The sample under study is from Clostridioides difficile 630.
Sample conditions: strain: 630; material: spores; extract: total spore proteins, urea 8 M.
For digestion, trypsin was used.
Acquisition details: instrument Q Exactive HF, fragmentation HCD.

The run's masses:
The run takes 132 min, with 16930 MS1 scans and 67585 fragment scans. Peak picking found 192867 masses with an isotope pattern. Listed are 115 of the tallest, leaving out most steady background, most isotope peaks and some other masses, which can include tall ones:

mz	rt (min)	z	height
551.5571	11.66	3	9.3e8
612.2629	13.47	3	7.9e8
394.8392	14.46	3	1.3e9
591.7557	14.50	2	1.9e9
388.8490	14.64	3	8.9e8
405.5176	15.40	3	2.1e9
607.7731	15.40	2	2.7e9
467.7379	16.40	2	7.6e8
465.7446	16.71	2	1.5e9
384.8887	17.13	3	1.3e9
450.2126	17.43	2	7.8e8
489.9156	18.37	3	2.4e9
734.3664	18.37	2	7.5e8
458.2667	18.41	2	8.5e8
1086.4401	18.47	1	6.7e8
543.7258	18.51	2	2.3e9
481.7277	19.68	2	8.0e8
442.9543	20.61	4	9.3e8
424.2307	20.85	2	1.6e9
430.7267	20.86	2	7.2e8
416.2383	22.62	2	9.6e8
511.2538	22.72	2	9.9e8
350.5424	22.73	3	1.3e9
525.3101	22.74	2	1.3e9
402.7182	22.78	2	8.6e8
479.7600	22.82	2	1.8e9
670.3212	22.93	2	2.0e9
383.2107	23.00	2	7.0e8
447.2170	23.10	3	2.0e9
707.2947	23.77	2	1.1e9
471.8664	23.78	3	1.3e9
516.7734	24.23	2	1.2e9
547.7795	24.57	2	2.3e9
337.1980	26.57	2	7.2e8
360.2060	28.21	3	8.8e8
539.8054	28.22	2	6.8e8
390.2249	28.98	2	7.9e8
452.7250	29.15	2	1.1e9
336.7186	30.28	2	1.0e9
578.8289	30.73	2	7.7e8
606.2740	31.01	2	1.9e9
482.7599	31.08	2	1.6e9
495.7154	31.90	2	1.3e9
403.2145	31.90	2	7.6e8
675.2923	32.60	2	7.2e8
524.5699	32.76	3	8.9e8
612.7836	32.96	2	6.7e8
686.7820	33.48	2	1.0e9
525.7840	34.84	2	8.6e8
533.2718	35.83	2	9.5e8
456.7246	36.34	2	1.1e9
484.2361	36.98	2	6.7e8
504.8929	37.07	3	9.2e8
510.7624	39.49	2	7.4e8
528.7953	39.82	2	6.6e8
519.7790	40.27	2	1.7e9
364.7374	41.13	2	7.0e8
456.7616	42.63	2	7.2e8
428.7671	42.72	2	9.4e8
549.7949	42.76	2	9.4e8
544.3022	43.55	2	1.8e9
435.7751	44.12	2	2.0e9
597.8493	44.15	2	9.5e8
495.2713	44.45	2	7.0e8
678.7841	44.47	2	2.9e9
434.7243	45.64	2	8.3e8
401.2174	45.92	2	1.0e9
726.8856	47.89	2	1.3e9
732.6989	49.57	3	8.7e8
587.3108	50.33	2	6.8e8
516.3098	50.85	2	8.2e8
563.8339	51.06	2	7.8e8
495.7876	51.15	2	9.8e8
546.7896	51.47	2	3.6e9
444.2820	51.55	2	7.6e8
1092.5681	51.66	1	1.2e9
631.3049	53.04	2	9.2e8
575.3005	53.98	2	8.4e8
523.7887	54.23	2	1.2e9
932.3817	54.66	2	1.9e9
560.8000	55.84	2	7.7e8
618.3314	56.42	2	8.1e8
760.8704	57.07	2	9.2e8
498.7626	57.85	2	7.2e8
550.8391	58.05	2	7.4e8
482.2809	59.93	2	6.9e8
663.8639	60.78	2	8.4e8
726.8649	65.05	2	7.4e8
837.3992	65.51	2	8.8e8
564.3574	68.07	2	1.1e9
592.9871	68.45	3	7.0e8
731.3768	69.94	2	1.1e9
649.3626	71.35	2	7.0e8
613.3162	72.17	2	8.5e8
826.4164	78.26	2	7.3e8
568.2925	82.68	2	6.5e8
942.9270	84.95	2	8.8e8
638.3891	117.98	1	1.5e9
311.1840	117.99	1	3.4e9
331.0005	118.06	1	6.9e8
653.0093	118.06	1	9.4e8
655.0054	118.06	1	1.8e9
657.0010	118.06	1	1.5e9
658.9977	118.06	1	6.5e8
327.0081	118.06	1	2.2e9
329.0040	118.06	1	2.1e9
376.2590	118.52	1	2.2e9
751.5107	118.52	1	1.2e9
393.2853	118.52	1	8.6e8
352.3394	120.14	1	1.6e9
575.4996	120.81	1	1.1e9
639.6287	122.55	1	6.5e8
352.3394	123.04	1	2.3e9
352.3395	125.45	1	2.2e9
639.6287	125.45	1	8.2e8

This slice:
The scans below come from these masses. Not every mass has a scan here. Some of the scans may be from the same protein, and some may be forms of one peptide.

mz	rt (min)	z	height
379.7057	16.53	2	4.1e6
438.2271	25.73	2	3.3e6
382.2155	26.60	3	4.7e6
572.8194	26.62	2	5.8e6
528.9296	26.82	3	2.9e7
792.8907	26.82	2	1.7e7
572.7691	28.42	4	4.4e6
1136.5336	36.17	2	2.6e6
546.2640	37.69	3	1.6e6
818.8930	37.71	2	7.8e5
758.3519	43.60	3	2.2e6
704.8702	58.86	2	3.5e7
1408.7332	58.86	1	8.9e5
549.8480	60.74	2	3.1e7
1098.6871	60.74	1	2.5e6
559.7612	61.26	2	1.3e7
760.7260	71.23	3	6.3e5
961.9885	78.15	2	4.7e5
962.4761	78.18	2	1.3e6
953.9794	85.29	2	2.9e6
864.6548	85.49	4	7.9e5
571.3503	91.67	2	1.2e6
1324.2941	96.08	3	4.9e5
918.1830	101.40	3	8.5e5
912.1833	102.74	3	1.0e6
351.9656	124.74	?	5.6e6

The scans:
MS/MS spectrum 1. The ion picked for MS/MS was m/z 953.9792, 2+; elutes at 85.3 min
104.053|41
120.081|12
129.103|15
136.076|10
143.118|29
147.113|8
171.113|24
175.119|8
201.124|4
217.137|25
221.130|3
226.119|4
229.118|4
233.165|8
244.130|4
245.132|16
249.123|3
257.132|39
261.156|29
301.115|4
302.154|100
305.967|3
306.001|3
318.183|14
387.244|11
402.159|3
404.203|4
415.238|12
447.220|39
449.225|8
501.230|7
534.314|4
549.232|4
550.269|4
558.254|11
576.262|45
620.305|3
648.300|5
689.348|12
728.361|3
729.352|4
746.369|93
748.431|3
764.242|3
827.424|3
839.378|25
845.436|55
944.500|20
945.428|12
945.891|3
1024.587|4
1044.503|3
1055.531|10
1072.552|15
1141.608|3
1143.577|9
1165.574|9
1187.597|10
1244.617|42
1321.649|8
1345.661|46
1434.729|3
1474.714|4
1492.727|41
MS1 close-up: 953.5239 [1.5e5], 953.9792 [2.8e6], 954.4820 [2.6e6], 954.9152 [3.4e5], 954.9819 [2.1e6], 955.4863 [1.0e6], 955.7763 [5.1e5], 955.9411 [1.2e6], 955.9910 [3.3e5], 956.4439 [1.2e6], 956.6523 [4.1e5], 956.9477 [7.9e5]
Hits: {"GIMIFTGDQVVGIEGENK": "99%"}
Source protein: Coenzyme A disulfide reductase (CoA-disulfide reductase) (CoADR) (CD630_17970, Q187A7)
Assigned peaks: immonium M = 104.053, immonium F = 120.081, y1-H2O = 129.103, a2 = 143.118, y1 = 147.113, b2 = 171.113, int(IM-CO) = 217.137, int(FT-CO) = 221.130, y2-NH3 = 244.130, int(IM) = 245.132, int(FT) = 249.123, y2 = 261.156, int(GDQ) = 301.115, b3 = 302.154, a4 = 387.244, int(TGDQ) = 402.159, b4 = 415.238, y4 = 447.220, y5-H2O = 558.254, y5 = 576.262, y6 = 689.348, y7-H2O = 728.361, y7 = 746.369, y8-H2O = 827.424, y8 = 845.436, y9 = 944.500, y10-NH3 = 1055.531, b11-H2O = 1143.577, y11 = 1187.597, y12 = 1244.617, y13 = 1345.661, y14-H2O = 1474.714, y14 = 1492.727

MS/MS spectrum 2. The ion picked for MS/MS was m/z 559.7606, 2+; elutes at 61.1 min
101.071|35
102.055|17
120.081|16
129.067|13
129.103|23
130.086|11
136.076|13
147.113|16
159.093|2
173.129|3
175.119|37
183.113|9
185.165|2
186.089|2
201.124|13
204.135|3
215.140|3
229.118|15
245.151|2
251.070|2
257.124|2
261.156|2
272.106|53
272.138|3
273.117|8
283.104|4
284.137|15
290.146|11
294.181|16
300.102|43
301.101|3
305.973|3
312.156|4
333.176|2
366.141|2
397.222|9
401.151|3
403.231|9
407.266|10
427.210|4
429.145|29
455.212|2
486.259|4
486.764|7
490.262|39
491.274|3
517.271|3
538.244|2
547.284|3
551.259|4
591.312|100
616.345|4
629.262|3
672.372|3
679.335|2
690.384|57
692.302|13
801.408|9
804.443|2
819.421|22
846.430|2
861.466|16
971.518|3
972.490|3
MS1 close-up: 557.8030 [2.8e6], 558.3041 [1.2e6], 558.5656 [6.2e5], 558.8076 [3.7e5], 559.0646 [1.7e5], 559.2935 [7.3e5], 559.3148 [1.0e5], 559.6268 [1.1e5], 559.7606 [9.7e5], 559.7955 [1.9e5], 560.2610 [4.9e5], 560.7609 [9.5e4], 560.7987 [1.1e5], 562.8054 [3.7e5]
Hits: {"C[Pyro-carbamidomethyl]GVEVTSIDR": "70%", "none of these": "30%"}
Source protein: Coenzyme A disulfide reductase (CoA-disulfide reductase) (CoADR) (CD630_17970, Q187A7), if the peptide is right
Assigned peaks: immonium E = 102.055, int(VT-CO) = 173.129, y1 = 175.119, int(VT-H2O) = 183.113, int(VT) = 201.124, int(VE) = 229.118, a3 = 272.106, y2-H2O = 272.138, y2-NH3 = 273.117, y2 = 290.146, b3 = 300.102, a4 = 401.151, y3 = 403.231, b4 = 429.145, y4 = 490.262, y5 = 591.312, b6 = 629.262, y6-H2O = 672.372, y6 = 690.384, y7-H2O = 801.408, y7 = 819.421

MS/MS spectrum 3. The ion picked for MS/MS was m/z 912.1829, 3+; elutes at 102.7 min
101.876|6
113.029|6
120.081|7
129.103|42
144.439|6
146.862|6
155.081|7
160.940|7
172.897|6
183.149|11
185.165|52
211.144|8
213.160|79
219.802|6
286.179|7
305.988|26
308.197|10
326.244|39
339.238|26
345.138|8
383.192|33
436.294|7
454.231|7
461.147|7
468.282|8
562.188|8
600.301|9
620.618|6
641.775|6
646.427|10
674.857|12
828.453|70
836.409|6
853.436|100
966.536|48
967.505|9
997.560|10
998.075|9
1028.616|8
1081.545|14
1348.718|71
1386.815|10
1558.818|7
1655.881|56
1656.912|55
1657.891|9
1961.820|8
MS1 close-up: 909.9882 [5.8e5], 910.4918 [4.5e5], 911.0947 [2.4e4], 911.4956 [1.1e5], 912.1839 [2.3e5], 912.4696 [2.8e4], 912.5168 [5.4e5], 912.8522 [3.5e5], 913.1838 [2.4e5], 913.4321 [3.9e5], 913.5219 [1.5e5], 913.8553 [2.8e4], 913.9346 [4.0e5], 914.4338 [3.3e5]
Hits: {"LVIATGADPIKPPIPGIDLPGVFFMR": "90%"}
Source protein: Coenzyme A disulfide reductase (CoA-disulfide reductase) (CoADR) (CD630_17970, Q187A7)
Assigned peaks: immonium F = 120.081, int(PG) = 155.081, int(PI-CO) = 183.149, a2 = 185.165, int(PI) = 211.144, b2 = 213.160, int(PPI) = 308.197, b3 = 326.244, int(PIK) = 339.238, int(TGAD) = 345.138, int(PGID) = 383.192, int(PIKP) = 436.294, y4 = 600.301, int(PIKPPI) = 646.427, y12²⁺ = 674.857, y15²⁺ = 828.453, y7-NH3 = 836.409, y7 = 853.436, y8 = 966.536, y18²⁺ = 997.560, y9 = 1081.545, y12 = 1348.718, b14 = 1386.815, y14 = 1558.818, y15 = 1655.881

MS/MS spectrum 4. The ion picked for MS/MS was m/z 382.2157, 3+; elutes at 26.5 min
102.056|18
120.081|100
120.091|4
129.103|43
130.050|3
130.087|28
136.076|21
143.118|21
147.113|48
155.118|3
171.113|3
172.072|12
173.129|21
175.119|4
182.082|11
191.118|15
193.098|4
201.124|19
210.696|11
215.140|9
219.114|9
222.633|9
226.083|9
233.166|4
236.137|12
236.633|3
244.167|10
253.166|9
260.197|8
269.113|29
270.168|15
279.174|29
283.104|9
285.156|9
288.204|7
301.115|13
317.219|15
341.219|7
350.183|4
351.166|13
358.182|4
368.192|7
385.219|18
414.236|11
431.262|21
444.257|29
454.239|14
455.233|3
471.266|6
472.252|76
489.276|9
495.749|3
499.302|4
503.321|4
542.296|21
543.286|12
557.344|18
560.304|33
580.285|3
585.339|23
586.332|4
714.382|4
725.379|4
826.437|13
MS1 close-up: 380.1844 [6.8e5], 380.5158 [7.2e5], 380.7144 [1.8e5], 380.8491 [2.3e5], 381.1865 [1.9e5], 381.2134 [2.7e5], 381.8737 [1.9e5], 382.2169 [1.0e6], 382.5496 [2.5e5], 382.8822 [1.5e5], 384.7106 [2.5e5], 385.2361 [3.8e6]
Hits: {"LRDSIENGIK": "99%"}
Source protein: Coenzyme A disulfide reductase (CoA-disulfide reductase) (CoADR) (CD630_17970, Q187A7)
Assigned peaks: immonium E = 102.056, y1-H2O = 129.103, y1-NH3 = 130.087, y1 = 147.113, b4²⁺ = 236.633, b2-NH3 = 253.166, y2 = 260.197, int(ENG-H2O) = 283.104, int(NGI) = 285.156, int(ENG) = 301.115, y3 = 317.219, b3-NH3 = 368.192, b3 = 385.219, y4-NH3 = 414.236, y4 = 431.262, a4 = 444.257, b4-H2O = 454.239, b4 = 472.252, y5-H2O = 542.296, a5 = 557.344, y5 = 560.304, b5 = 585.339, b6 = 714.382

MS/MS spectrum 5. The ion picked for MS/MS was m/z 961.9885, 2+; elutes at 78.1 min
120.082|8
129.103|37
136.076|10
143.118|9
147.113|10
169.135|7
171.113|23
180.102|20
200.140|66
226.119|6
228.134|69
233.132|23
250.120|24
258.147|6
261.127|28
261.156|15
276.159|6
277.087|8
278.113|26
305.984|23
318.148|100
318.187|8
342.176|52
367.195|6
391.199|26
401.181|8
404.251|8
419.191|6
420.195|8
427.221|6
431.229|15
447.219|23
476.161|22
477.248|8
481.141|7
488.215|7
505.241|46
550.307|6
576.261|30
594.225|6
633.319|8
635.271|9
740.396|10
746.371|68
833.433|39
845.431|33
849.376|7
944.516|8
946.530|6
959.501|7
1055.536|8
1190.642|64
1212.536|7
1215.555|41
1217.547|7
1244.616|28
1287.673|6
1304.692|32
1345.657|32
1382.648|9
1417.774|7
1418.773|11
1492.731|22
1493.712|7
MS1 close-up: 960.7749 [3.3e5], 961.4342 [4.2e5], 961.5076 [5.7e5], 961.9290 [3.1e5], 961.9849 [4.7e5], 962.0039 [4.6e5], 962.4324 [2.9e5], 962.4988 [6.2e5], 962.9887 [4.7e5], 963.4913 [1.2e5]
Compared with scan 1, this peptide measures about 16.02 Da heavier. The peaks in common include scan 1's y4, y5, y7, y8, y9, y12, y13 and y14.
Hits: {"GIM[Oxidation]IFTGDQVVGIEGENK": "90%"}
Source protein: Coenzyme A disulfide reductase (CoA-disulfide reductase) (CoADR) (CD630_17970, Q187A7)
Assigned peaks: immonium F = 120.082, y1-H2O = 129.103, a2 = 143.118, y1 = 147.113, b2 = 171.113, y2 = 261.156, b3 = 318.148, b4 = 431.229, y4 = 447.219, y5 = 576.261, y7 = 746.371, y8 = 845.431, y9 = 944.516, y10-NH3 = 1055.536, y12 = 1244.616, y13 = 1345.657, y14 = 1492.731

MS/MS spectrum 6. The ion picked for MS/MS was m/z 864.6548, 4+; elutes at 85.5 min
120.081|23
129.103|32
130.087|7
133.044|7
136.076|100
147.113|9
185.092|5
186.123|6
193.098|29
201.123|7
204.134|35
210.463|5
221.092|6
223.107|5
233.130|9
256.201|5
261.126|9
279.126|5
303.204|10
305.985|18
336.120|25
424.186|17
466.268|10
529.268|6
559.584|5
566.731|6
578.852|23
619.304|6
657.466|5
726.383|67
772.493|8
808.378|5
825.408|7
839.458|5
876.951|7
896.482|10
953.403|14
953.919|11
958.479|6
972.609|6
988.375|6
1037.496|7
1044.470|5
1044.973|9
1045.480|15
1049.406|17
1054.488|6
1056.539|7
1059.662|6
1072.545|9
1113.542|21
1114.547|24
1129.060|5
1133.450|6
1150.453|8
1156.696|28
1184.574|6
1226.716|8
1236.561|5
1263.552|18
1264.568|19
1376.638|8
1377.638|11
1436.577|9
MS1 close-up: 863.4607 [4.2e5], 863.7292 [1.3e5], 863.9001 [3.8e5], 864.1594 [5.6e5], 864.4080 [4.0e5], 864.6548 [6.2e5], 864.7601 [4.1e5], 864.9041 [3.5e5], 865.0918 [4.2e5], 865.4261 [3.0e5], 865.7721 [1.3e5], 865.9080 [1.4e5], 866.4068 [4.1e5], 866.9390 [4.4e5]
Hits: {"REMGDNC[Carbamidomethyl]SVTILNKGDDISYAGC[Carbamidomethyl]GLPYYVGK with an M+3 precursor": "60%", "REMGDNC[Carbamidomethyl]SVTILN[Deamidated]KGDDISYAGC[Carbamidomethyl]GLPYYVGK with an M+2 precursor": "25%"}
The extra dalton could be deamidation or an isotope peak.
Source protein: Coenzyme A disulfide reductase (CoA-disulfide reductase) (CoADR) (CD630_17970, Q187A7)
Assigned peaks for the first candidate: y1-H2O = 129.103, y1-NH3 = 130.087, immonium C(cam) = 133.044, immonium Y = 136.076, y1 = 147.113, y2-H2O = 186.123, int(VT) = 201.123, y2 = 204.134, int(PY-CO) = 233.130, int(PY) = 261.126, y3 = 303.204, int(PYY) = 424.186, y4 = 466.268, b10-H2O²⁺ = 566.731, y6 = 726.383, y7 = 839.458, y8 = 896.482, b19-H2O²⁺ = 1044.470, b19-NH3²⁺ = 1044.973, b19-NH3²⁺ iso1 = 1045.480, b9 = 1049.406, y9 = 1056.539, y10 = 1113.542, y10 iso1 = 1114.547, b10-NH3 = 1133.450, b10 = 1150.453, y11 = 1184.574, b11 = 1263.552, b12 = 1376.638, b12 iso1 = 1377.638

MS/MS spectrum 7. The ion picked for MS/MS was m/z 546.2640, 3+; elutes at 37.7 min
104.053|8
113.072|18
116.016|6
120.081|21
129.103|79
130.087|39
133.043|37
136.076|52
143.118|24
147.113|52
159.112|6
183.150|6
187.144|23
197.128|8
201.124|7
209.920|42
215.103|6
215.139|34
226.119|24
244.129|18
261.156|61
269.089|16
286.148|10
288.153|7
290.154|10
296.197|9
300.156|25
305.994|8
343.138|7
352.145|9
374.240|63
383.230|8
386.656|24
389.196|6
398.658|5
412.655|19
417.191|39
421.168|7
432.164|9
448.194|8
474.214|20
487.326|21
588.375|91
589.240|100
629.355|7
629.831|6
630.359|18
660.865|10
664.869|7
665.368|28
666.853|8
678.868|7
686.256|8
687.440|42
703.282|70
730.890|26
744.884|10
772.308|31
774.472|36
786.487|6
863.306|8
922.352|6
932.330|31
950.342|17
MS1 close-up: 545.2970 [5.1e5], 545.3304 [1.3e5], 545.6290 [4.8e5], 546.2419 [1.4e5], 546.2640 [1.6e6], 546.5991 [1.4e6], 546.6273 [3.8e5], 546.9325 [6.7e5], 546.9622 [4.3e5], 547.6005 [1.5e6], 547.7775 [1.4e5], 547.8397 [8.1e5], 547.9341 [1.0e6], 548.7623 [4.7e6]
Hits: {"REMGDNC[Carbamidomethyl]SVTILNK": "99%"}
Source protein: Coenzyme A disulfide reductase (CoA-disulfide reductase) (CoADR) (CD630_17970, Q187A7)
Assigned peaks: immonium M = 104.053, y1-H2O = 129.103, y1-NH3 = 130.087, immonium C(cam) = 133.043, y1 = 147.113, int(TI-CO) = 187.144, int(TI-H2O) = 197.128, int(VT) = 201.124, int(TI) = 215.139, y2-NH3 = 244.129, y2 = 261.156, b2 = 286.148, int(SVT) = 288.153, b6-H2O²⁺ = 343.138, b6²⁺ = 352.145, y3 = 374.240, a3 = 389.196, b3 = 417.191, b7²⁺ = 432.164, b4 = 474.214, y4 = 487.326, y5 = 588.375, b5 = 589.240, b6-NH3 = 686.256, y6 = 687.440, b6 = 703.282, y7 = 774.472, b7 = 863.306, a8 = 922.352, b8-H2O = 932.330, b8 = 950.342

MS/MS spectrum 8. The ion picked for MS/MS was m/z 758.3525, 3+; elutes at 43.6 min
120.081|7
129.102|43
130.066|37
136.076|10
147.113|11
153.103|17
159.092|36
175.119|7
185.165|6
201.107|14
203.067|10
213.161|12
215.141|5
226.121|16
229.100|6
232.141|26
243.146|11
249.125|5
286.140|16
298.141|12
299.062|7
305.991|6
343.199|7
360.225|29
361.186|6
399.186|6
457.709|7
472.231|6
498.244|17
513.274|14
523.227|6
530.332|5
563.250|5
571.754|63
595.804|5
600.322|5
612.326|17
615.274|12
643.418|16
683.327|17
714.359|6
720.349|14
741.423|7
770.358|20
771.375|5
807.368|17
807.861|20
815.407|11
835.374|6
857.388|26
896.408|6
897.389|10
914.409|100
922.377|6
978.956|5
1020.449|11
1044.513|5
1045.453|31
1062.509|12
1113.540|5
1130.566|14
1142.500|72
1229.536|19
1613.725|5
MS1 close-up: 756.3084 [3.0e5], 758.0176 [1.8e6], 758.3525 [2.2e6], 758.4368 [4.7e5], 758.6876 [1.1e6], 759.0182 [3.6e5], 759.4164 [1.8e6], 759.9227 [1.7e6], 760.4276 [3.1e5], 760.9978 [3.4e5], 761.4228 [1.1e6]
Hits: {"N[Deamidated]SLTNKPTWSPMGSSANHEGR with an M+1 precursor": "90%"}
Source protein: Coenzyme A disulfide reductase (CoA-disulfide reductase) (CoADR) (CD630_17970, Q187A7)
Assigned peaks: immonium W = 159.092, y1 = 175.119, int(PM-CO) = 201.107, b2 = 203.067, int(LT) = 215.141, int(PM) = 229.100, y2 = 232.141, int(NK) = 243.146, b3-H2O = 298.141, y3 = 361.186, b4-H2O = 399.186, y9²⁺ = 457.709, y4 = 498.244, y10²⁺ = 523.227, y11-NH3²⁺ = 563.250, y11²⁺ = 571.754, y12²⁺ = 615.274, y6 = 683.327, y7 = 770.358, y15²⁺ = 807.368, y8 = 857.388, y9-H2O = 896.408, y9-NH3 = 897.389, y9 = 914.409, y18²⁺ = 978.956, y10 = 1045.453, b10-NH3 = 1113.540, b10 = 1130.566, y11 = 1142.500, y12 = 1229.536, y15 = 1613.725

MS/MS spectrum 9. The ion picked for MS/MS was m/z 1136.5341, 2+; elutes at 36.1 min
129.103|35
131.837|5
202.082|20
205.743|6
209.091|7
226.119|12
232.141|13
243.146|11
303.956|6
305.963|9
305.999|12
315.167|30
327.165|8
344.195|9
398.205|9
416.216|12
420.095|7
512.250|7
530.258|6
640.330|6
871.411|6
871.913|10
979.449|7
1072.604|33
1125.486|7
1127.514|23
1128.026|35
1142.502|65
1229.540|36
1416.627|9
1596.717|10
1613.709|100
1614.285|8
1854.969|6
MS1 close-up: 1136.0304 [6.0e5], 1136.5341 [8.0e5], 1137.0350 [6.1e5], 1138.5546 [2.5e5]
Hits: {"NSLTNKPTWSPMGSSANHEGR with an M+1 precursor": "90%"}
Source protein: Coenzyme A disulfide reductase (CoA-disulfide reductase) (CoADR) (CD630_17970, Q187A7)
Assigned peaks: b2 = 202.082, y2 = 232.141, int(NK) = 243.146, b3 = 315.167, int(TNK) = 344.195, b4-H2O = 398.205, b4 = 416.216, b5-H2O = 512.250, b5 = 530.258, y16²⁺ = 871.411, y16²⁺ iso1 = 871.913, y11-NH3 = 1125.486, precursor-NH3²⁺ = 1127.514, y11 = 1142.502, y12 = 1229.540, y15 = 1613.709

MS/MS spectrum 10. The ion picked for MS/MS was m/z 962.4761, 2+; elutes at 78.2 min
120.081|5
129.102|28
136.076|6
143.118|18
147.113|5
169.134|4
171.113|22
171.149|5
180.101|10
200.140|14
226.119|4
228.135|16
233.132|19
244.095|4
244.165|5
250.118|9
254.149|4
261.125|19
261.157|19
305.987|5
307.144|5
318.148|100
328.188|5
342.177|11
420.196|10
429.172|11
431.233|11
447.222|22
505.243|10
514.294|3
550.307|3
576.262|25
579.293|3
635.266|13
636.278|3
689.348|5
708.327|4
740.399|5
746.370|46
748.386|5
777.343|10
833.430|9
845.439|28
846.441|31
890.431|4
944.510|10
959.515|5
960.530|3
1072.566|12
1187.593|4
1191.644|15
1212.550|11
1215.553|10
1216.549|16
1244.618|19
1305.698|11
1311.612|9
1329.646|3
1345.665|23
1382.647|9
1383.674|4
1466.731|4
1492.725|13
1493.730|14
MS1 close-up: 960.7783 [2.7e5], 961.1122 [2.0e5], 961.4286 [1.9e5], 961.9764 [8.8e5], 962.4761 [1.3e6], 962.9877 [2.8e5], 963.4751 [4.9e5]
Hits: {"GIM[Oxidation]IFTGDQVVGIEGENK with an M+1 precursor": "99%"}
Source protein: Coenzyme A disulfide reductase (CoA-disulfide reductase) (CoADR) (CD630_17970, Q187A7)
Assigned peaks: immonium F = 120.081, y1-H2O = 129.102, a2 = 143.118, y1 = 147.113, b2 = 171.113, int(QV-CO) = 200.140, int(QV) = 228.135, int(IM[Oxidation]-CO) = 233.132, int(DQ) = 244.095, b3-CH4SO = 254.149, int(IM[Oxidation]) = 261.125, y2 = 261.157, b3 = 318.148, b4 = 431.233, y4 = 447.222, y5 = 576.262, y6 = 689.348, y7 = 746.370, y8 = 845.439, y8 iso1 = 846.441, y9 = 944.510, y10 = 1072.566, y11 = 1187.593, y12 = 1244.618, y13 = 1345.665, y14 = 1492.725, y14 iso1 = 1493.730

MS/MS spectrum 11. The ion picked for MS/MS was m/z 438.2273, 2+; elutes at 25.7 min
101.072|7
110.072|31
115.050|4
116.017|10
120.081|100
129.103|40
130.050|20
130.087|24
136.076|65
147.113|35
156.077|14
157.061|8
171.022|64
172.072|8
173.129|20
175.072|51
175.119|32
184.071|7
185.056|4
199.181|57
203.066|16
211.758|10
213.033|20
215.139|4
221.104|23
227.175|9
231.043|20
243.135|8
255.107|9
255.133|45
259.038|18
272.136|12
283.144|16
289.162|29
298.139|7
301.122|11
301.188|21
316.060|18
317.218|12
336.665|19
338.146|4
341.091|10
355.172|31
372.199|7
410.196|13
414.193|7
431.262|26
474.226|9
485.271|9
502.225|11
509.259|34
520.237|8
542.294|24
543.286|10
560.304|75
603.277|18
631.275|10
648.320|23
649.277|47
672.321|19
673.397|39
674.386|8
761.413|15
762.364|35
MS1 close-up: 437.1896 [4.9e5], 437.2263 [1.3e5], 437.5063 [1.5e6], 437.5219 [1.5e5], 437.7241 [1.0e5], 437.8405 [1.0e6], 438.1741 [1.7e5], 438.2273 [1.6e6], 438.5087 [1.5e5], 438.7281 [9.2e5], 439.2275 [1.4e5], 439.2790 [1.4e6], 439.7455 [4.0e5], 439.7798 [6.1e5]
Relative to scan 4, the neutral mass is about 269.19 Da lighter. Recurring here: scan 4's y1, y3, y4 and y5. Moved by the same mass: scan 4's b4 to 203.066 (b2 here).
Hits: {"DSIENGIK": "95%"}
Source protein: Coenzyme A disulfide reductase (CoA-disulfide reductase) (CoADR) (CD630_17970, Q187A7)
Assigned peaks: y1-H2O = 129.103, y1-NH3 = 130.087, y1 = 147.113, a2 = 175.072, b2-H2O = 185.056, b2 = 203.066, b3-H2O = 298.139, y3 = 317.218, y7-NH3²⁺ = 372.199, y4 = 431.262, y5-H2O = 542.294, y5 = 560.304

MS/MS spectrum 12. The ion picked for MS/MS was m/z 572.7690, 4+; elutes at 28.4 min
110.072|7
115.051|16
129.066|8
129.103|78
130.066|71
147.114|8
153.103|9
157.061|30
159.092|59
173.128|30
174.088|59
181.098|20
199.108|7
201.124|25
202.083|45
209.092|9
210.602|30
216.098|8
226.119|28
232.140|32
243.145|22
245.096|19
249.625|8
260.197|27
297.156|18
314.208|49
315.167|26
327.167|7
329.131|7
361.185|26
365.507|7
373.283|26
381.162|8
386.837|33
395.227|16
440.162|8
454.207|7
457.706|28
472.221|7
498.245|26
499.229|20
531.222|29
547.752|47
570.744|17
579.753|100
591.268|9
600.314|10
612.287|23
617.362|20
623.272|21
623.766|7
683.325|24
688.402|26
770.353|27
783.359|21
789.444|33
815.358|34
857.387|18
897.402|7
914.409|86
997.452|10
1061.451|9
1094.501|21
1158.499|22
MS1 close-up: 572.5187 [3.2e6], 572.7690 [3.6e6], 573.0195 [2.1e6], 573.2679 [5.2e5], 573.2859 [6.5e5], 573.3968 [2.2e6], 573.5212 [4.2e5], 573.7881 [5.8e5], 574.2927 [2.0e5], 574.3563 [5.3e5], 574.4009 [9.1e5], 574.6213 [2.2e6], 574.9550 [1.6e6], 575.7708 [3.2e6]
Hits: {"NSLTNKPTWSPM[Oxidation]GSSANHEGR with an M+1 precursor": "98%"}
Source protein: Coenzyme A disulfide reductase (CoA-disulfide reductase) (CoADR) (CD630_17970, Q187A7)
Assigned peaks: immonium H = 110.072, immonium W = 159.092, int(SL-CO) = 173.128, a2 = 174.088, y3²⁺ = 181.098, int(PT) = 199.108, int(SL) = 201.124, b2 = 202.083, int(TN) = 216.098, y2 = 232.140, int(NK) = 243.145, int(PM[Oxidation]) = 245.096, y4²⁺ = 249.625, b3-H2O = 297.156, b3 = 315.167, y3 = 361.185, y11³⁺ = 386.837, y9²⁺ = 457.706, int(PTWS) = 472.221, y4 = 498.245, y10-CH4SO²⁺ = 499.229, y10²⁺ = 531.222, y11-CH4SO²⁺ = 547.752, y11-H2O²⁺ = 570.744, y11²⁺ = 579.753, y12-CH4SO²⁺ = 591.268, y5 = 612.287, y12²⁺ = 623.272, y6 = 683.325, y7 = 770.353, y15-CH4SO²⁺ = 783.359, y15²⁺ = 815.358, y8 = 857.387, y9 = 914.409, y10-CH4SO = 997.452, y10 = 1061.451, y11-CH4SO = 1094.501, y11 = 1158.499

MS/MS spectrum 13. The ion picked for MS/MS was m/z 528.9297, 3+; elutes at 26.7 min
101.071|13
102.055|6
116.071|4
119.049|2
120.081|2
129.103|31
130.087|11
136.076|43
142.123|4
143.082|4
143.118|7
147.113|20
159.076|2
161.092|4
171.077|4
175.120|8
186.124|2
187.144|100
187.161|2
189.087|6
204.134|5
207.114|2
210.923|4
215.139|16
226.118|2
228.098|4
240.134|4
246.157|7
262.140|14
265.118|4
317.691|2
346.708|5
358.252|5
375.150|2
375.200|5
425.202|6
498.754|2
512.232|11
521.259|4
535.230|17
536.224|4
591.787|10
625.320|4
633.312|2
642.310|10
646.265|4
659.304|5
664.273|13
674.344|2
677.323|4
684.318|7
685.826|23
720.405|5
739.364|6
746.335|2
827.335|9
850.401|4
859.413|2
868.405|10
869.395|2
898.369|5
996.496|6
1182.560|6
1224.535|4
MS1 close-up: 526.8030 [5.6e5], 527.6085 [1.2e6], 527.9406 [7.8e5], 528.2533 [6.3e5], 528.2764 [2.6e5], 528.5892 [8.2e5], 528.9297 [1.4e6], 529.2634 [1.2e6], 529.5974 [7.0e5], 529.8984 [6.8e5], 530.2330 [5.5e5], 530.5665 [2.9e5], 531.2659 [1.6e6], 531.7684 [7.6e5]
Hits: {"TLSTGEKENLSYDK": "50%", "TISTGEKENLSYDK": "50%"}
The I/L forms fit the peaks equally well.
Source protein: Coenzyme A disulfide reductase (CoA-disulfide reductase) (CoADR) (CD630_17970, Q187A7)
Assigned peaks for the first candidate: immonium E = 102.055, y1-H2O = 129.103, y1-NH3 = 130.087, immonium Y = 136.076, y1 = 147.113, int(TG) = 159.076, int(ST-CO) = 161.092, int(ST-H2O) = 171.077, a2 = 187.144, int(ST) = 189.087, b2 = 215.139, y2 = 262.140, int(STGE) = 375.150, y3 = 425.202, y8²⁺ = 498.754, y4 = 512.232, y10²⁺ = 591.787, y5 = 625.320, y11²⁺ = 642.310, y12²⁺ = 685.826, y6 = 739.364, y7-H2O = 850.401, y7 = 868.405, y8 = 996.496, y10 = 1182.560

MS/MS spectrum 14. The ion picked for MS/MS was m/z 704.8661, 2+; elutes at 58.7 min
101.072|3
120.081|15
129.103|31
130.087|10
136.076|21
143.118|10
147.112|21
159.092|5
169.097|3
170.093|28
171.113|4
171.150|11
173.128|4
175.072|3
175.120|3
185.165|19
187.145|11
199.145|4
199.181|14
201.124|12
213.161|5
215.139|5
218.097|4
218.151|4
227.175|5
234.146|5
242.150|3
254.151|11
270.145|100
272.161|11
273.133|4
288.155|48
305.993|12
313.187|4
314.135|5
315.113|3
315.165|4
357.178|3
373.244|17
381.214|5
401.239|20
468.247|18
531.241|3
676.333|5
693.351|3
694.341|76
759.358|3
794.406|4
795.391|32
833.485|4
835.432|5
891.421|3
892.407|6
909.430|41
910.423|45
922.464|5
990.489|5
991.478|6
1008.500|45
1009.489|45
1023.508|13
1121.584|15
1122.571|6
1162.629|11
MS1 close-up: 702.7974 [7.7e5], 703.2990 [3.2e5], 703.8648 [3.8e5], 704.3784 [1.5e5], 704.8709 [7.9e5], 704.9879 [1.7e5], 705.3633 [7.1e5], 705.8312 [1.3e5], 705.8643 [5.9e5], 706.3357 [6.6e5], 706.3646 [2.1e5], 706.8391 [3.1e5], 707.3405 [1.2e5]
Hits: {"SSLIVNTPESFSK": "99%"}
Source protein: Coenzyme A disulfide reductase (CoA-disulfide reductase) (CoADR) (CD630_17970, Q187A7)
Assigned peaks: immonium F = 120.081, y1-H2O = 129.103, y1-NH3 = 130.087, y1 = 147.112, int(SL-CO) = 173.128, b2 = 175.072, int(IV-CO) = 185.165, int(LI-CO) = 199.181, int(SL) = 201.124, int(IV) = 213.161, int(LI) = 227.175, y2 = 234.146, b3-H2O = 270.145, b3 = 288.155, int(PES) = 314.135, int(VNT) = 315.165, a4 = 373.244, y3 = 381.214, b4 = 401.239, y4 = 468.247, y6-H2O = 676.333, y6 = 694.341, y7 = 795.391, y8-H2O = 891.421, y8-NH3 = 892.407, y8 = 909.430, y9-H2O = 990.489, y9-NH3 = 991.478, y9 = 1008.500, y10 = 1121.584

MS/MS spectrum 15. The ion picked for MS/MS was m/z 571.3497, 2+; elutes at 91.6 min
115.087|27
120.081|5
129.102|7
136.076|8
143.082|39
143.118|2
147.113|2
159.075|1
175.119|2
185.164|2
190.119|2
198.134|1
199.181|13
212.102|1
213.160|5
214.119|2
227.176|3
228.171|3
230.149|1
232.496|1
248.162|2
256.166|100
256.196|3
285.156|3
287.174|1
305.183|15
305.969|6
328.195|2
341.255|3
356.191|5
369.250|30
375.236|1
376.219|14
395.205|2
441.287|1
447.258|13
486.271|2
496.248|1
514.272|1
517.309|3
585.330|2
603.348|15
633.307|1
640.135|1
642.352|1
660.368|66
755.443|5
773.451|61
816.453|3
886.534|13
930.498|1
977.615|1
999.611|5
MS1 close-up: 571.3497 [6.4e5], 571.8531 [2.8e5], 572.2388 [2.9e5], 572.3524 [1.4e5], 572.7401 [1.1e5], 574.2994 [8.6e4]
Hits: {"[Carbamyl]-VLIIGGVAAGTK": "90%"}
Source protein: Coenzyme A disulfide reductase (CoA-disulfide reductase) (CoADR) (CD630_17970, Q187A7)
Assigned peaks: a1 = 115.087, y1-H2O = 129.102, b1 = 143.082, y1 = 147.113, int(GT) = 159.075, int(LI-CO) = 199.181, int(GGV) = 214.119, int(LI) = 227.176, a2 = 228.171, y2-H2O = 230.149, y2 = 248.162, b2 = 256.166, int(GGVA) = 285.156, y3-H2O = 287.174, y3 = 305.183, a3 = 341.255, b3 = 369.250, y4 = 376.219, y5 = 447.258, y7-H2O = 585.330, y7 = 603.348, y8-H2O = 642.352, y8 = 660.368, y9-H2O = 755.443, y9 = 773.451, y10 = 886.534, y11 = 999.611

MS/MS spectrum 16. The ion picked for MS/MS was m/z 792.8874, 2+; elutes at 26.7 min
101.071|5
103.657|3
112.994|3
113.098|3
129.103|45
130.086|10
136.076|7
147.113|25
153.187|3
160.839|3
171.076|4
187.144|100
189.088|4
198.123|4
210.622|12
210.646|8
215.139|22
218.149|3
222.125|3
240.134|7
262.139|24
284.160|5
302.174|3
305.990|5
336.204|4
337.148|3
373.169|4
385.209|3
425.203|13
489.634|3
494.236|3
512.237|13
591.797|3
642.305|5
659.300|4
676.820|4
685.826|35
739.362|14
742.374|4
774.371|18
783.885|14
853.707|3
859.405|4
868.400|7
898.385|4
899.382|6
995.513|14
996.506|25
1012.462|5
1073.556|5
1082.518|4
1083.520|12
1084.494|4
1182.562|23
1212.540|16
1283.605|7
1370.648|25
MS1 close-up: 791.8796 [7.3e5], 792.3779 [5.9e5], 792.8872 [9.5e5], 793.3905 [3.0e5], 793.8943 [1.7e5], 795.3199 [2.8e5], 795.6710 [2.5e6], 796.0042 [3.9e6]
Hits: {"TLSTGEKENLSYDK": "50%", "TISTGEKENLSYDK": "50%"}
The I/L forms fit the peaks equally well.
Source protein: Coenzyme A disulfide reductase (CoA-disulfide reductase) (CoADR) (CD630_17970, Q187A7)
Assigned peaks for the first candidate: y1-H2O = 129.103, y1-NH3 = 130.086, immonium Y = 136.076, y1 = 147.113, int(ST-H2O) = 171.076, a2 = 187.144, int(ST) = 189.088, b2 = 215.139, y2 = 262.139, b3-H2O = 284.160, b3 = 302.174, b4-H2O = 385.209, y3 = 425.203, y4 = 512.237, y10²⁺ = 591.797, y11²⁺ = 642.305, y12-H2O²⁺ = 676.820, y12²⁺ = 685.826, y6 = 739.362, y13²⁺ = 742.374, precursor-H2O²⁺ = 783.885, y7 = 868.400, y8 = 996.506, b10 = 1073.556, y10 = 1182.562, y11 = 1283.605, y12 = 1370.648

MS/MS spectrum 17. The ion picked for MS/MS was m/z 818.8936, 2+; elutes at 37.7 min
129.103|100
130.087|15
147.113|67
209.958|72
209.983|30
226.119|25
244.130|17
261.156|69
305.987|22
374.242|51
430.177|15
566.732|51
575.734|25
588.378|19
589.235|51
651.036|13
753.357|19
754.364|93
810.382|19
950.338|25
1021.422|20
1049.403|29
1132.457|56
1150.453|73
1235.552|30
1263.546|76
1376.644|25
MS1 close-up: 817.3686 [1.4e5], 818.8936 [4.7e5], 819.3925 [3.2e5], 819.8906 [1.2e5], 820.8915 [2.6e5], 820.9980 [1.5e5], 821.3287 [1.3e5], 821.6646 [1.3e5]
The same neutral mass as scan 7, in a different charge state and at about the same time. Recurring here: that scan's b5, b8, y1, y2, y3 and y5.
Hits: {"REMGDNC[Carbamidomethyl]SVTILNK": "99%"}
Source protein: Coenzyme A disulfide reductase (CoA-disulfide reductase) (CoADR) (CD630_17970, Q187A7)
Assigned peaks: y1-H2O = 129.103, y1-NH3 = 130.087, y1 = 147.113, y2-NH3 = 244.130, y2 = 261.156, y3 = 374.242, b10-H2O²⁺ = 566.732, b10²⁺ = 575.734, y5 = 588.378, b5 = 589.235, precursor-NH3²⁺ = 810.382, b8 = 950.338, a9 = 1021.422, b9 = 1049.403, b10-H2O = 1132.457, b10 = 1150.453, a11 = 1235.552, b11 = 1263.546, b12 = 1376.644

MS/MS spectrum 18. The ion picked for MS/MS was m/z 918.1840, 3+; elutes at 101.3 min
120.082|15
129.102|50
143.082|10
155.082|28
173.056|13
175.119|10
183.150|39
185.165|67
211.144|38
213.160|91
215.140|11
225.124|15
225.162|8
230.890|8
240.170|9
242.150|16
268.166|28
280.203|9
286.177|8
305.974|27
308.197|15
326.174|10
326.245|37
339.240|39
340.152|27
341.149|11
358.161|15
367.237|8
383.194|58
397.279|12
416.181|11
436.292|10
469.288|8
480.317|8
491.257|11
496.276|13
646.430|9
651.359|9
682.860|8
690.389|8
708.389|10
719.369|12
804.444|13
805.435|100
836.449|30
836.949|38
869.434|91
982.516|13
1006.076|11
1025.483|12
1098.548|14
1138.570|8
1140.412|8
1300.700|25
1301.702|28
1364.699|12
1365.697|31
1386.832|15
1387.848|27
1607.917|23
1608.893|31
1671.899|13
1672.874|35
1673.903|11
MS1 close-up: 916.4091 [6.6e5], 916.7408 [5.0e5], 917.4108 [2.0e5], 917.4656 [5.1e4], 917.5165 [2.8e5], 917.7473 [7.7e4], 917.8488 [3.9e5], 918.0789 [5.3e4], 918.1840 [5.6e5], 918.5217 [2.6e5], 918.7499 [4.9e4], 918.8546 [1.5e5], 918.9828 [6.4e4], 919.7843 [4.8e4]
Hits: {"LVIATGADPIKPPIPGIDLPGVFFM[Oxidation]R with an M+2 precursor": "90%"}
Source protein: Coenzyme A disulfide reductase (CoA-disulfide reductase) (CoADR) (CD630_17970, Q187A7)
Assigned peaks: immonium F = 120.082, y1 = 175.119, a2 = 185.165, b2 = 213.160, int(IPG) = 268.166, int(IAT) = 286.177, int(PPI) = 308.197, b3 = 326.245, int(PIK) = 339.240, int(LPGV) = 367.237, int(PGID) = 383.194, b4 = 397.279, int(PIKP) = 436.292, b5-H2O = 480.317, int(PGIDL) = 496.276, int(PIKPPI) = 646.430, y5-CH4SO = 651.359, y12²⁺ = 682.860, y7-CH4SO = 805.435, y15²⁺ = 836.449, y15²⁺ iso1 = 836.949, y7 = 869.434, y8 = 982.516, y12-CH4SO = 1300.700, y12-CH4SO iso1 = 1301.702, y12 = 1364.699, y12 iso1 = 1365.697, b14 = 1386.832, y15 = 1671.899

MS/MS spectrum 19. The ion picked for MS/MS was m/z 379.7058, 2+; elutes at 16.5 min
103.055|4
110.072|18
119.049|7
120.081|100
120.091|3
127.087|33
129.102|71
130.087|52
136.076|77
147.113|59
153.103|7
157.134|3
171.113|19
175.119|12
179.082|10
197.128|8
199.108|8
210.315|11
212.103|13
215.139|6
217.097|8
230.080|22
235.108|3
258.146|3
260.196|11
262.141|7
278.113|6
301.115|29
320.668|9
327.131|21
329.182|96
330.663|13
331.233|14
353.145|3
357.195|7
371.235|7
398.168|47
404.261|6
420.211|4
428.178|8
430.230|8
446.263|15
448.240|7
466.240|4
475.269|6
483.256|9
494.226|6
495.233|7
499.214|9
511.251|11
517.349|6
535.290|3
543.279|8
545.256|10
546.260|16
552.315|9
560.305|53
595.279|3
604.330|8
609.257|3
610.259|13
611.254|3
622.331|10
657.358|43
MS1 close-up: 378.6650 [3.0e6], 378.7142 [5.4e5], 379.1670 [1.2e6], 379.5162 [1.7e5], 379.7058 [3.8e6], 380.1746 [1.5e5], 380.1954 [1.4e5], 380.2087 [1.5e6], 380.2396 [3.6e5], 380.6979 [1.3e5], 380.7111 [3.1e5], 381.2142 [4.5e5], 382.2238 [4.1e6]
Hits: {"TPNDAIK": "99%"}
Source protein: Coenzyme A disulfide reductase (CoA-disulfide reductase) (CoADR) (CD630_17970, Q187A7)
Assigned peaks: y1-H2O = 129.102, y1-NH3 = 130.087, y1 = 147.113, a2 = 171.113, b2 = 199.108, y2 = 260.196, int(NDA) = 301.115, y6-NH3²⁺ = 320.668, int(PND) = 327.131, y6²⁺ = 329.182, y3 = 331.233, int(PNDA) = 398.168, b4 = 428.178, y4 = 446.263, b5 = 499.214, int(PNDAI) = 511.251, y5-NH3 = 543.279, y5 = 560.305, b6-NH3 = 595.279, y6 = 657.358

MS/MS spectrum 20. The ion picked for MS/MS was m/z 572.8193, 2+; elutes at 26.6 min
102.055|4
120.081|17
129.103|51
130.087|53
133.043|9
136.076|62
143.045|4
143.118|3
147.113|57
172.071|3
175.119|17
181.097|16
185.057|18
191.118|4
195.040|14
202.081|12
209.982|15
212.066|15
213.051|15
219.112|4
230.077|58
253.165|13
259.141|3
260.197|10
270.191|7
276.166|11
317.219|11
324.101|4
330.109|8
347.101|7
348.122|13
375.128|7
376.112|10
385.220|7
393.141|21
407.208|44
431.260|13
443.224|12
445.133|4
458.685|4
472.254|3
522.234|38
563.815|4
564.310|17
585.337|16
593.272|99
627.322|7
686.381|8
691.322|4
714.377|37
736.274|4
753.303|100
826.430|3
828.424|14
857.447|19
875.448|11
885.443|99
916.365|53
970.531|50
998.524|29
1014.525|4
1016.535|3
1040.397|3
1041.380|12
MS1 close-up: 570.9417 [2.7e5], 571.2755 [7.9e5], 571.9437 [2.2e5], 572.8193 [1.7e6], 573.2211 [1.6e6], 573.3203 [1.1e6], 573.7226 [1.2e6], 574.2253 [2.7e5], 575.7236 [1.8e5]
Same neutral mass as scan 4, in a different charge state and at about the same time. Recurring here: scan 4's b3, b4, b5, b6, y1, y2, y3 and y4.
Hits: {"LRDSIENGIK": "99%"}
Source protein: Coenzyme A disulfide reductase (CoA-disulfide reductase) (CoADR) (CD630_17970, Q187A7)
Assigned peaks: immonium E = 102.055, y1-H2O = 129.103, y1-NH3 = 130.087, y1 = 147.113, b2-NH3 = 253.165, y2 = 260.197, b2 = 270.191, y3 = 317.219, b3 = 385.220, y4 = 431.260, b8²⁺ = 443.224, b4 = 472.254, precursor-H2O²⁺ = 563.815, precursor-NH3²⁺ = 564.310, b5 = 585.337, a6 = 686.381, b6 = 714.377, b7 = 828.424, a8 = 857.447, y8 = 875.448, b8 = 885.443, a9 = 970.531, b9 = 998.524, y9-NH3 = 1014.525
Probably mixed in: DNYC[Carbamidomethyl]ADMTR [z=2] - y1 = 175.119, b2 = 230.077, y2 = 276.166, b3 = 393.141, y3 = 407.208, y4 = 522.234, y5 = 593.272, y6 = 753.303, y7 = 916.365

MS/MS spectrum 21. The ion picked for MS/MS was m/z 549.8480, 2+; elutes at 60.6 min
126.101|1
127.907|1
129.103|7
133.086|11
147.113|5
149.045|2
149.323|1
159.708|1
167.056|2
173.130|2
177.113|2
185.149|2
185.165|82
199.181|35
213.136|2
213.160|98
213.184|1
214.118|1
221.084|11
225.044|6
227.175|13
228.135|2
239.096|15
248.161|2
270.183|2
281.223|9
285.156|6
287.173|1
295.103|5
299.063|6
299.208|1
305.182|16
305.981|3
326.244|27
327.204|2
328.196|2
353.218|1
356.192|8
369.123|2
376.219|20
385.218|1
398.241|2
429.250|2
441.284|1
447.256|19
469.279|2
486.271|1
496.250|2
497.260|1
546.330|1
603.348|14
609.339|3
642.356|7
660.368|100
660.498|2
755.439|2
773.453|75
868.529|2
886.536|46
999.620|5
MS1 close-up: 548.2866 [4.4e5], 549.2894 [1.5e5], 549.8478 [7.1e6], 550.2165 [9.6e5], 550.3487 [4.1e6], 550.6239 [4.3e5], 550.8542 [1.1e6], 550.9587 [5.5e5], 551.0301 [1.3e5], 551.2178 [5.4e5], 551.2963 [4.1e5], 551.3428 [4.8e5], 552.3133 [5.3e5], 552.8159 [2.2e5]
Compared with scan 15, the neutral mass is about 43.00 Da lighter. Recurring here: that scan's y3, y4, y5, y7, y8, y9, y10 and y11. Moved by the same mass: that scan's b2 to 213.160, b3 to 326.244.
Hits: {"VLIIGGVAAGTK": "99%"}
Source protein: Coenzyme A disulfide reductase (CoA-disulfide reductase) (CoADR) (CD630_17970, Q187A7)
Assigned peaks: y1-H2O = 129.103, y1 = 147.113, a2 = 185.165, int(LI-CO) = 199.181, b2 = 213.160, int(GGV) = 214.118, int(LI) = 227.175, int(IGG) = 228.135, y2 = 248.161, int(GGVA) = 285.156, y3-H2O = 287.173, y3 = 305.182, b3 = 326.244, int(IGGV) = 327.204, y4 = 376.219, y5-H2O = 429.250, y5 = 447.256, y6 = 546.330, y7 = 603.348, y8-H2O = 642.356, y8 = 660.368, y9-H2O = 755.439, y9 = 773.453, y10-H2O = 868.529, y10 = 886.536, y11 = 999.620

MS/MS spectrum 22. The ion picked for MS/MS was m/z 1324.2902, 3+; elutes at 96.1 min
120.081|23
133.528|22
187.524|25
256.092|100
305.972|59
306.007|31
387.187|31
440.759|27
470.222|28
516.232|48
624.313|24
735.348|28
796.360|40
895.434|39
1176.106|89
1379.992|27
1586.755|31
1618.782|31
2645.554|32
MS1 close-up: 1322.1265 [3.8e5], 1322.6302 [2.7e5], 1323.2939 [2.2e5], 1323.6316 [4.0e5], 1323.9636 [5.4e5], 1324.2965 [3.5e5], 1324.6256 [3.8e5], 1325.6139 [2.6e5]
Hits: {"DTGLEFAPNNTIIADEYM[Oxidation]LTNDKDIYVVGDC[Carbamidomethyl]AFVK with an M+3 precursor": "20%", "DTGLEFAPNN[Deamidated]TIIADEYM[Oxidation]LTNDKDIYVVGDC[Carbamidomethyl]AFVK with an M+2 precursor": "15%", "DTGLEFAPNNTIIADEYM[Oxidation]LTN[Deamidated]DKDIYVVGDC[Carbamidomethyl]AFVK with an M+2 precursor": "15%", "DTGLEFAPN[Deamidated]NTIIADEYM[Oxidation]LTNDKDIYVVGDC[Carbamidomethyl]AFVK with an M+2 precursor": "10%", "none of these": "40%"}
The extra dalton could be deamidation or an isotope peak.
Source protein: Coenzyme A disulfide reductase (CoA-disulfide reductase) (CoADR) (CD630_17970, Q187A7), if the peptide is right
Assigned peaks for the first candidate: immonium F = 120.081, b3-H2O = 256.092, b4 = 387.187, b5 = 516.232, y5 = 624.313, y7 = 796.360, y8 = 895.434, b28²⁺ = 1586.755

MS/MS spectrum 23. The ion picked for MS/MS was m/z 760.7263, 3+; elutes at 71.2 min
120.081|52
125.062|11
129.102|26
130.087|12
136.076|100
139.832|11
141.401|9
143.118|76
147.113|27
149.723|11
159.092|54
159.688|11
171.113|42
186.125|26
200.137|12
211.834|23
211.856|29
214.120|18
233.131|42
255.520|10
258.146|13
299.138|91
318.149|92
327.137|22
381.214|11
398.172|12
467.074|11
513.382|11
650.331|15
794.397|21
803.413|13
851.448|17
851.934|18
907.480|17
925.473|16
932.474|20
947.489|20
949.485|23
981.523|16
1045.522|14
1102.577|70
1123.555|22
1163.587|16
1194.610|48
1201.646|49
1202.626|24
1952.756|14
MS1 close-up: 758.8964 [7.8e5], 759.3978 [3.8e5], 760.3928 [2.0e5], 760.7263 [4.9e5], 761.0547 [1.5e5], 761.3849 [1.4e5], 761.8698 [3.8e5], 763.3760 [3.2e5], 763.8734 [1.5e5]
Hits: {"GIM[Oxidation]IFTGDQVVGIEGENKVEK with an M+1 precursor": "90%"}
Source protein: Coenzyme A disulfide reductase (CoA-disulfide reductase) (CoADR) (CD630_17970, Q187A7)
Assigned peaks: immonium F = 120.081, y1-H2O = 129.102, y1-NH3 = 130.087, a2 = 143.118, y1 = 147.113, b2 = 171.113, y2-H2O = 258.146, b3 = 318.149, y8 = 932.474, y18²⁺ = 981.523, y10 = 1102.577, y11 = 1201.646

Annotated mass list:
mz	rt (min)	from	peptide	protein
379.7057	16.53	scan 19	TPNDAIK	Coenzyme A disulfide reductase (CoA-disulfide reductase) (CoADR) (Q187A7)
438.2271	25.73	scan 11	DSIENGIK	Coenzyme A disulfide reductase (CoA-disulfide reductase) (CoADR) (Q187A7)
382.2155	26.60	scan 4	LRDSIENGIK	Coenzyme A disulfide reductase (CoA-disulfide reductase) (CoADR) (Q187A7)
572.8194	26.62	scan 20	LRDSIENGIK	Coenzyme A disulfide reductase (CoA-disulfide reductase) (CoADR) (Q187A7)
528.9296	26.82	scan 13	TLSTGEKENLSYDK (I or L uncertain)	Coenzyme A disulfide reductase (CoA-disulfide reductase) (CoADR) (Q187A7)
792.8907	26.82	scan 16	TLSTGEKENLSYDK (I or L uncertain)	Coenzyme A disulfide reductase (CoA-disulfide reductase) (CoADR) (Q187A7)
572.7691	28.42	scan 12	NSLTNKPTWSPM[Oxidation]GSSANHEGR with an M+1 precursor	Coenzyme A disulfide reductase (CoA-disulfide reductase) (CoADR) (Q187A7)
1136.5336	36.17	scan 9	NSLTNKPTWSPMGSSANHEGR with an M+1 precursor	Coenzyme A disulfide reductase (CoA-disulfide reductase) (CoADR) (Q187A7)
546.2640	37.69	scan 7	REMGDNC[Carbamidomethyl]SVTILNK	Coenzyme A disulfide reductase (CoA-disulfide reductase) (CoADR) (Q187A7)
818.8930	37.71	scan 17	REMGDNC[Carbamidomethyl]SVTILNK	Coenzyme A disulfide reductase (CoA-disulfide reductase) (CoADR) (Q187A7)
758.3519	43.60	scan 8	N[Deamidated]SLTNKPTWSPMGSSANHEGR with an M+1 precursor	Coenzyme A disulfide reductase (CoA-disulfide reductase) (CoADR) (Q187A7)
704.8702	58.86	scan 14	SSLIVNTPESFSK	Coenzyme A disulfide reductase (CoA-disulfide reductase) (CoADR) (Q187A7)
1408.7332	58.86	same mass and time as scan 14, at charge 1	SSLIVNTPESFSK	Coenzyme A disulfide reductase (CoA-disulfide reductase) (CoADR) (Q187A7)
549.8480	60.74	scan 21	VLIIGGVAAGTK	Coenzyme A disulfide reductase (CoA-disulfide reductase) (CoADR) (Q187A7)
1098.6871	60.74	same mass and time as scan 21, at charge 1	VLIIGGVAAGTK	Coenzyme A disulfide reductase (CoA-disulfide reductase) (CoADR) (Q187A7)
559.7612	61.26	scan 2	C[Pyro-carbamidomethyl]GVEVTSIDR (uncertain)	Coenzyme A disulfide reductase (CoA-disulfide reductase) (CoADR) (Q187A7), if the peptide is right
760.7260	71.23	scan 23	GIM[Oxidation]IFTGDQVVGIEGENKVEK with an M+1 precursor	Coenzyme A disulfide reductase (CoA-disulfide reductase) (CoADR) (Q187A7)
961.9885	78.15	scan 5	GIM[Oxidation]IFTGDQVVGIEGENK	Coenzyme A disulfide reductase (CoA-disulfide reductase) (CoADR) (Q187A7)
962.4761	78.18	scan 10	GIM[Oxidation]IFTGDQVVGIEGENK with an M+1 precursor	Coenzyme A disulfide reductase (CoA-disulfide reductase) (CoADR) (Q187A7)
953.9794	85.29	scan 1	GIMIFTGDQVVGIEGENK	Coenzyme A disulfide reductase (CoA-disulfide reductase) (CoADR) (Q187A7)
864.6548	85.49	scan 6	REMGDNC[Carbamidomethyl]SVTILNKGDDISYAGC[Carbamidomethyl]GLPYYVGK with an M+3 precursor (uncertain)	Coenzyme A disulfide reductase (CoA-disulfide reductase) (CoADR) (Q187A7)
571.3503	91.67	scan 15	[Carbamyl]-VLIIGGVAAGTK	Coenzyme A disulfide reductase (CoA-disulfide reductase) (CoADR) (Q187A7)
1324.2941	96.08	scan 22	DTGLEFAPNNTIIADEYM[Oxidation]LTNDKDIYVVGDC[Carbamidomethyl]AFVK with an M+3 precursor (only a guess)	Coenzyme A disulfide reductase (CoA-disulfide reductase) (CoADR) (Q187A7), if the peptide is right
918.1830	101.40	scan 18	LVIATGADPIKPPIPGIDLPGVFFM[Oxidation]R with an M+2 precursor	Coenzyme A disulfide reductase (CoA-disulfide reductase) (CoADR) (Q187A7)
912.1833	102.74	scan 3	LVIATGADPIKPPIPGIDLPGVFFMR	Coenzyme A disulfide reductase (CoA-disulfide reductase) (CoADR) (Q187A7)
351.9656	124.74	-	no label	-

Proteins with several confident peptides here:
- Scans 1, 3, 4, 5, 6, 7, 8, 9, 10, 11, 12, 13, 14, 15, 16, 17, 18, 19, 20, 21 and 23: 12 peptides of Coenzyme A disulfide reductase (CoA-disulfide reductase) (CoADR) (CD630_17970, Q187A7). These scans cover residues 3-14, 21-51, 57-69, 95-151, 205-225 and 288-308 of its 543 residues. Scans 2 and 22 may belong here too.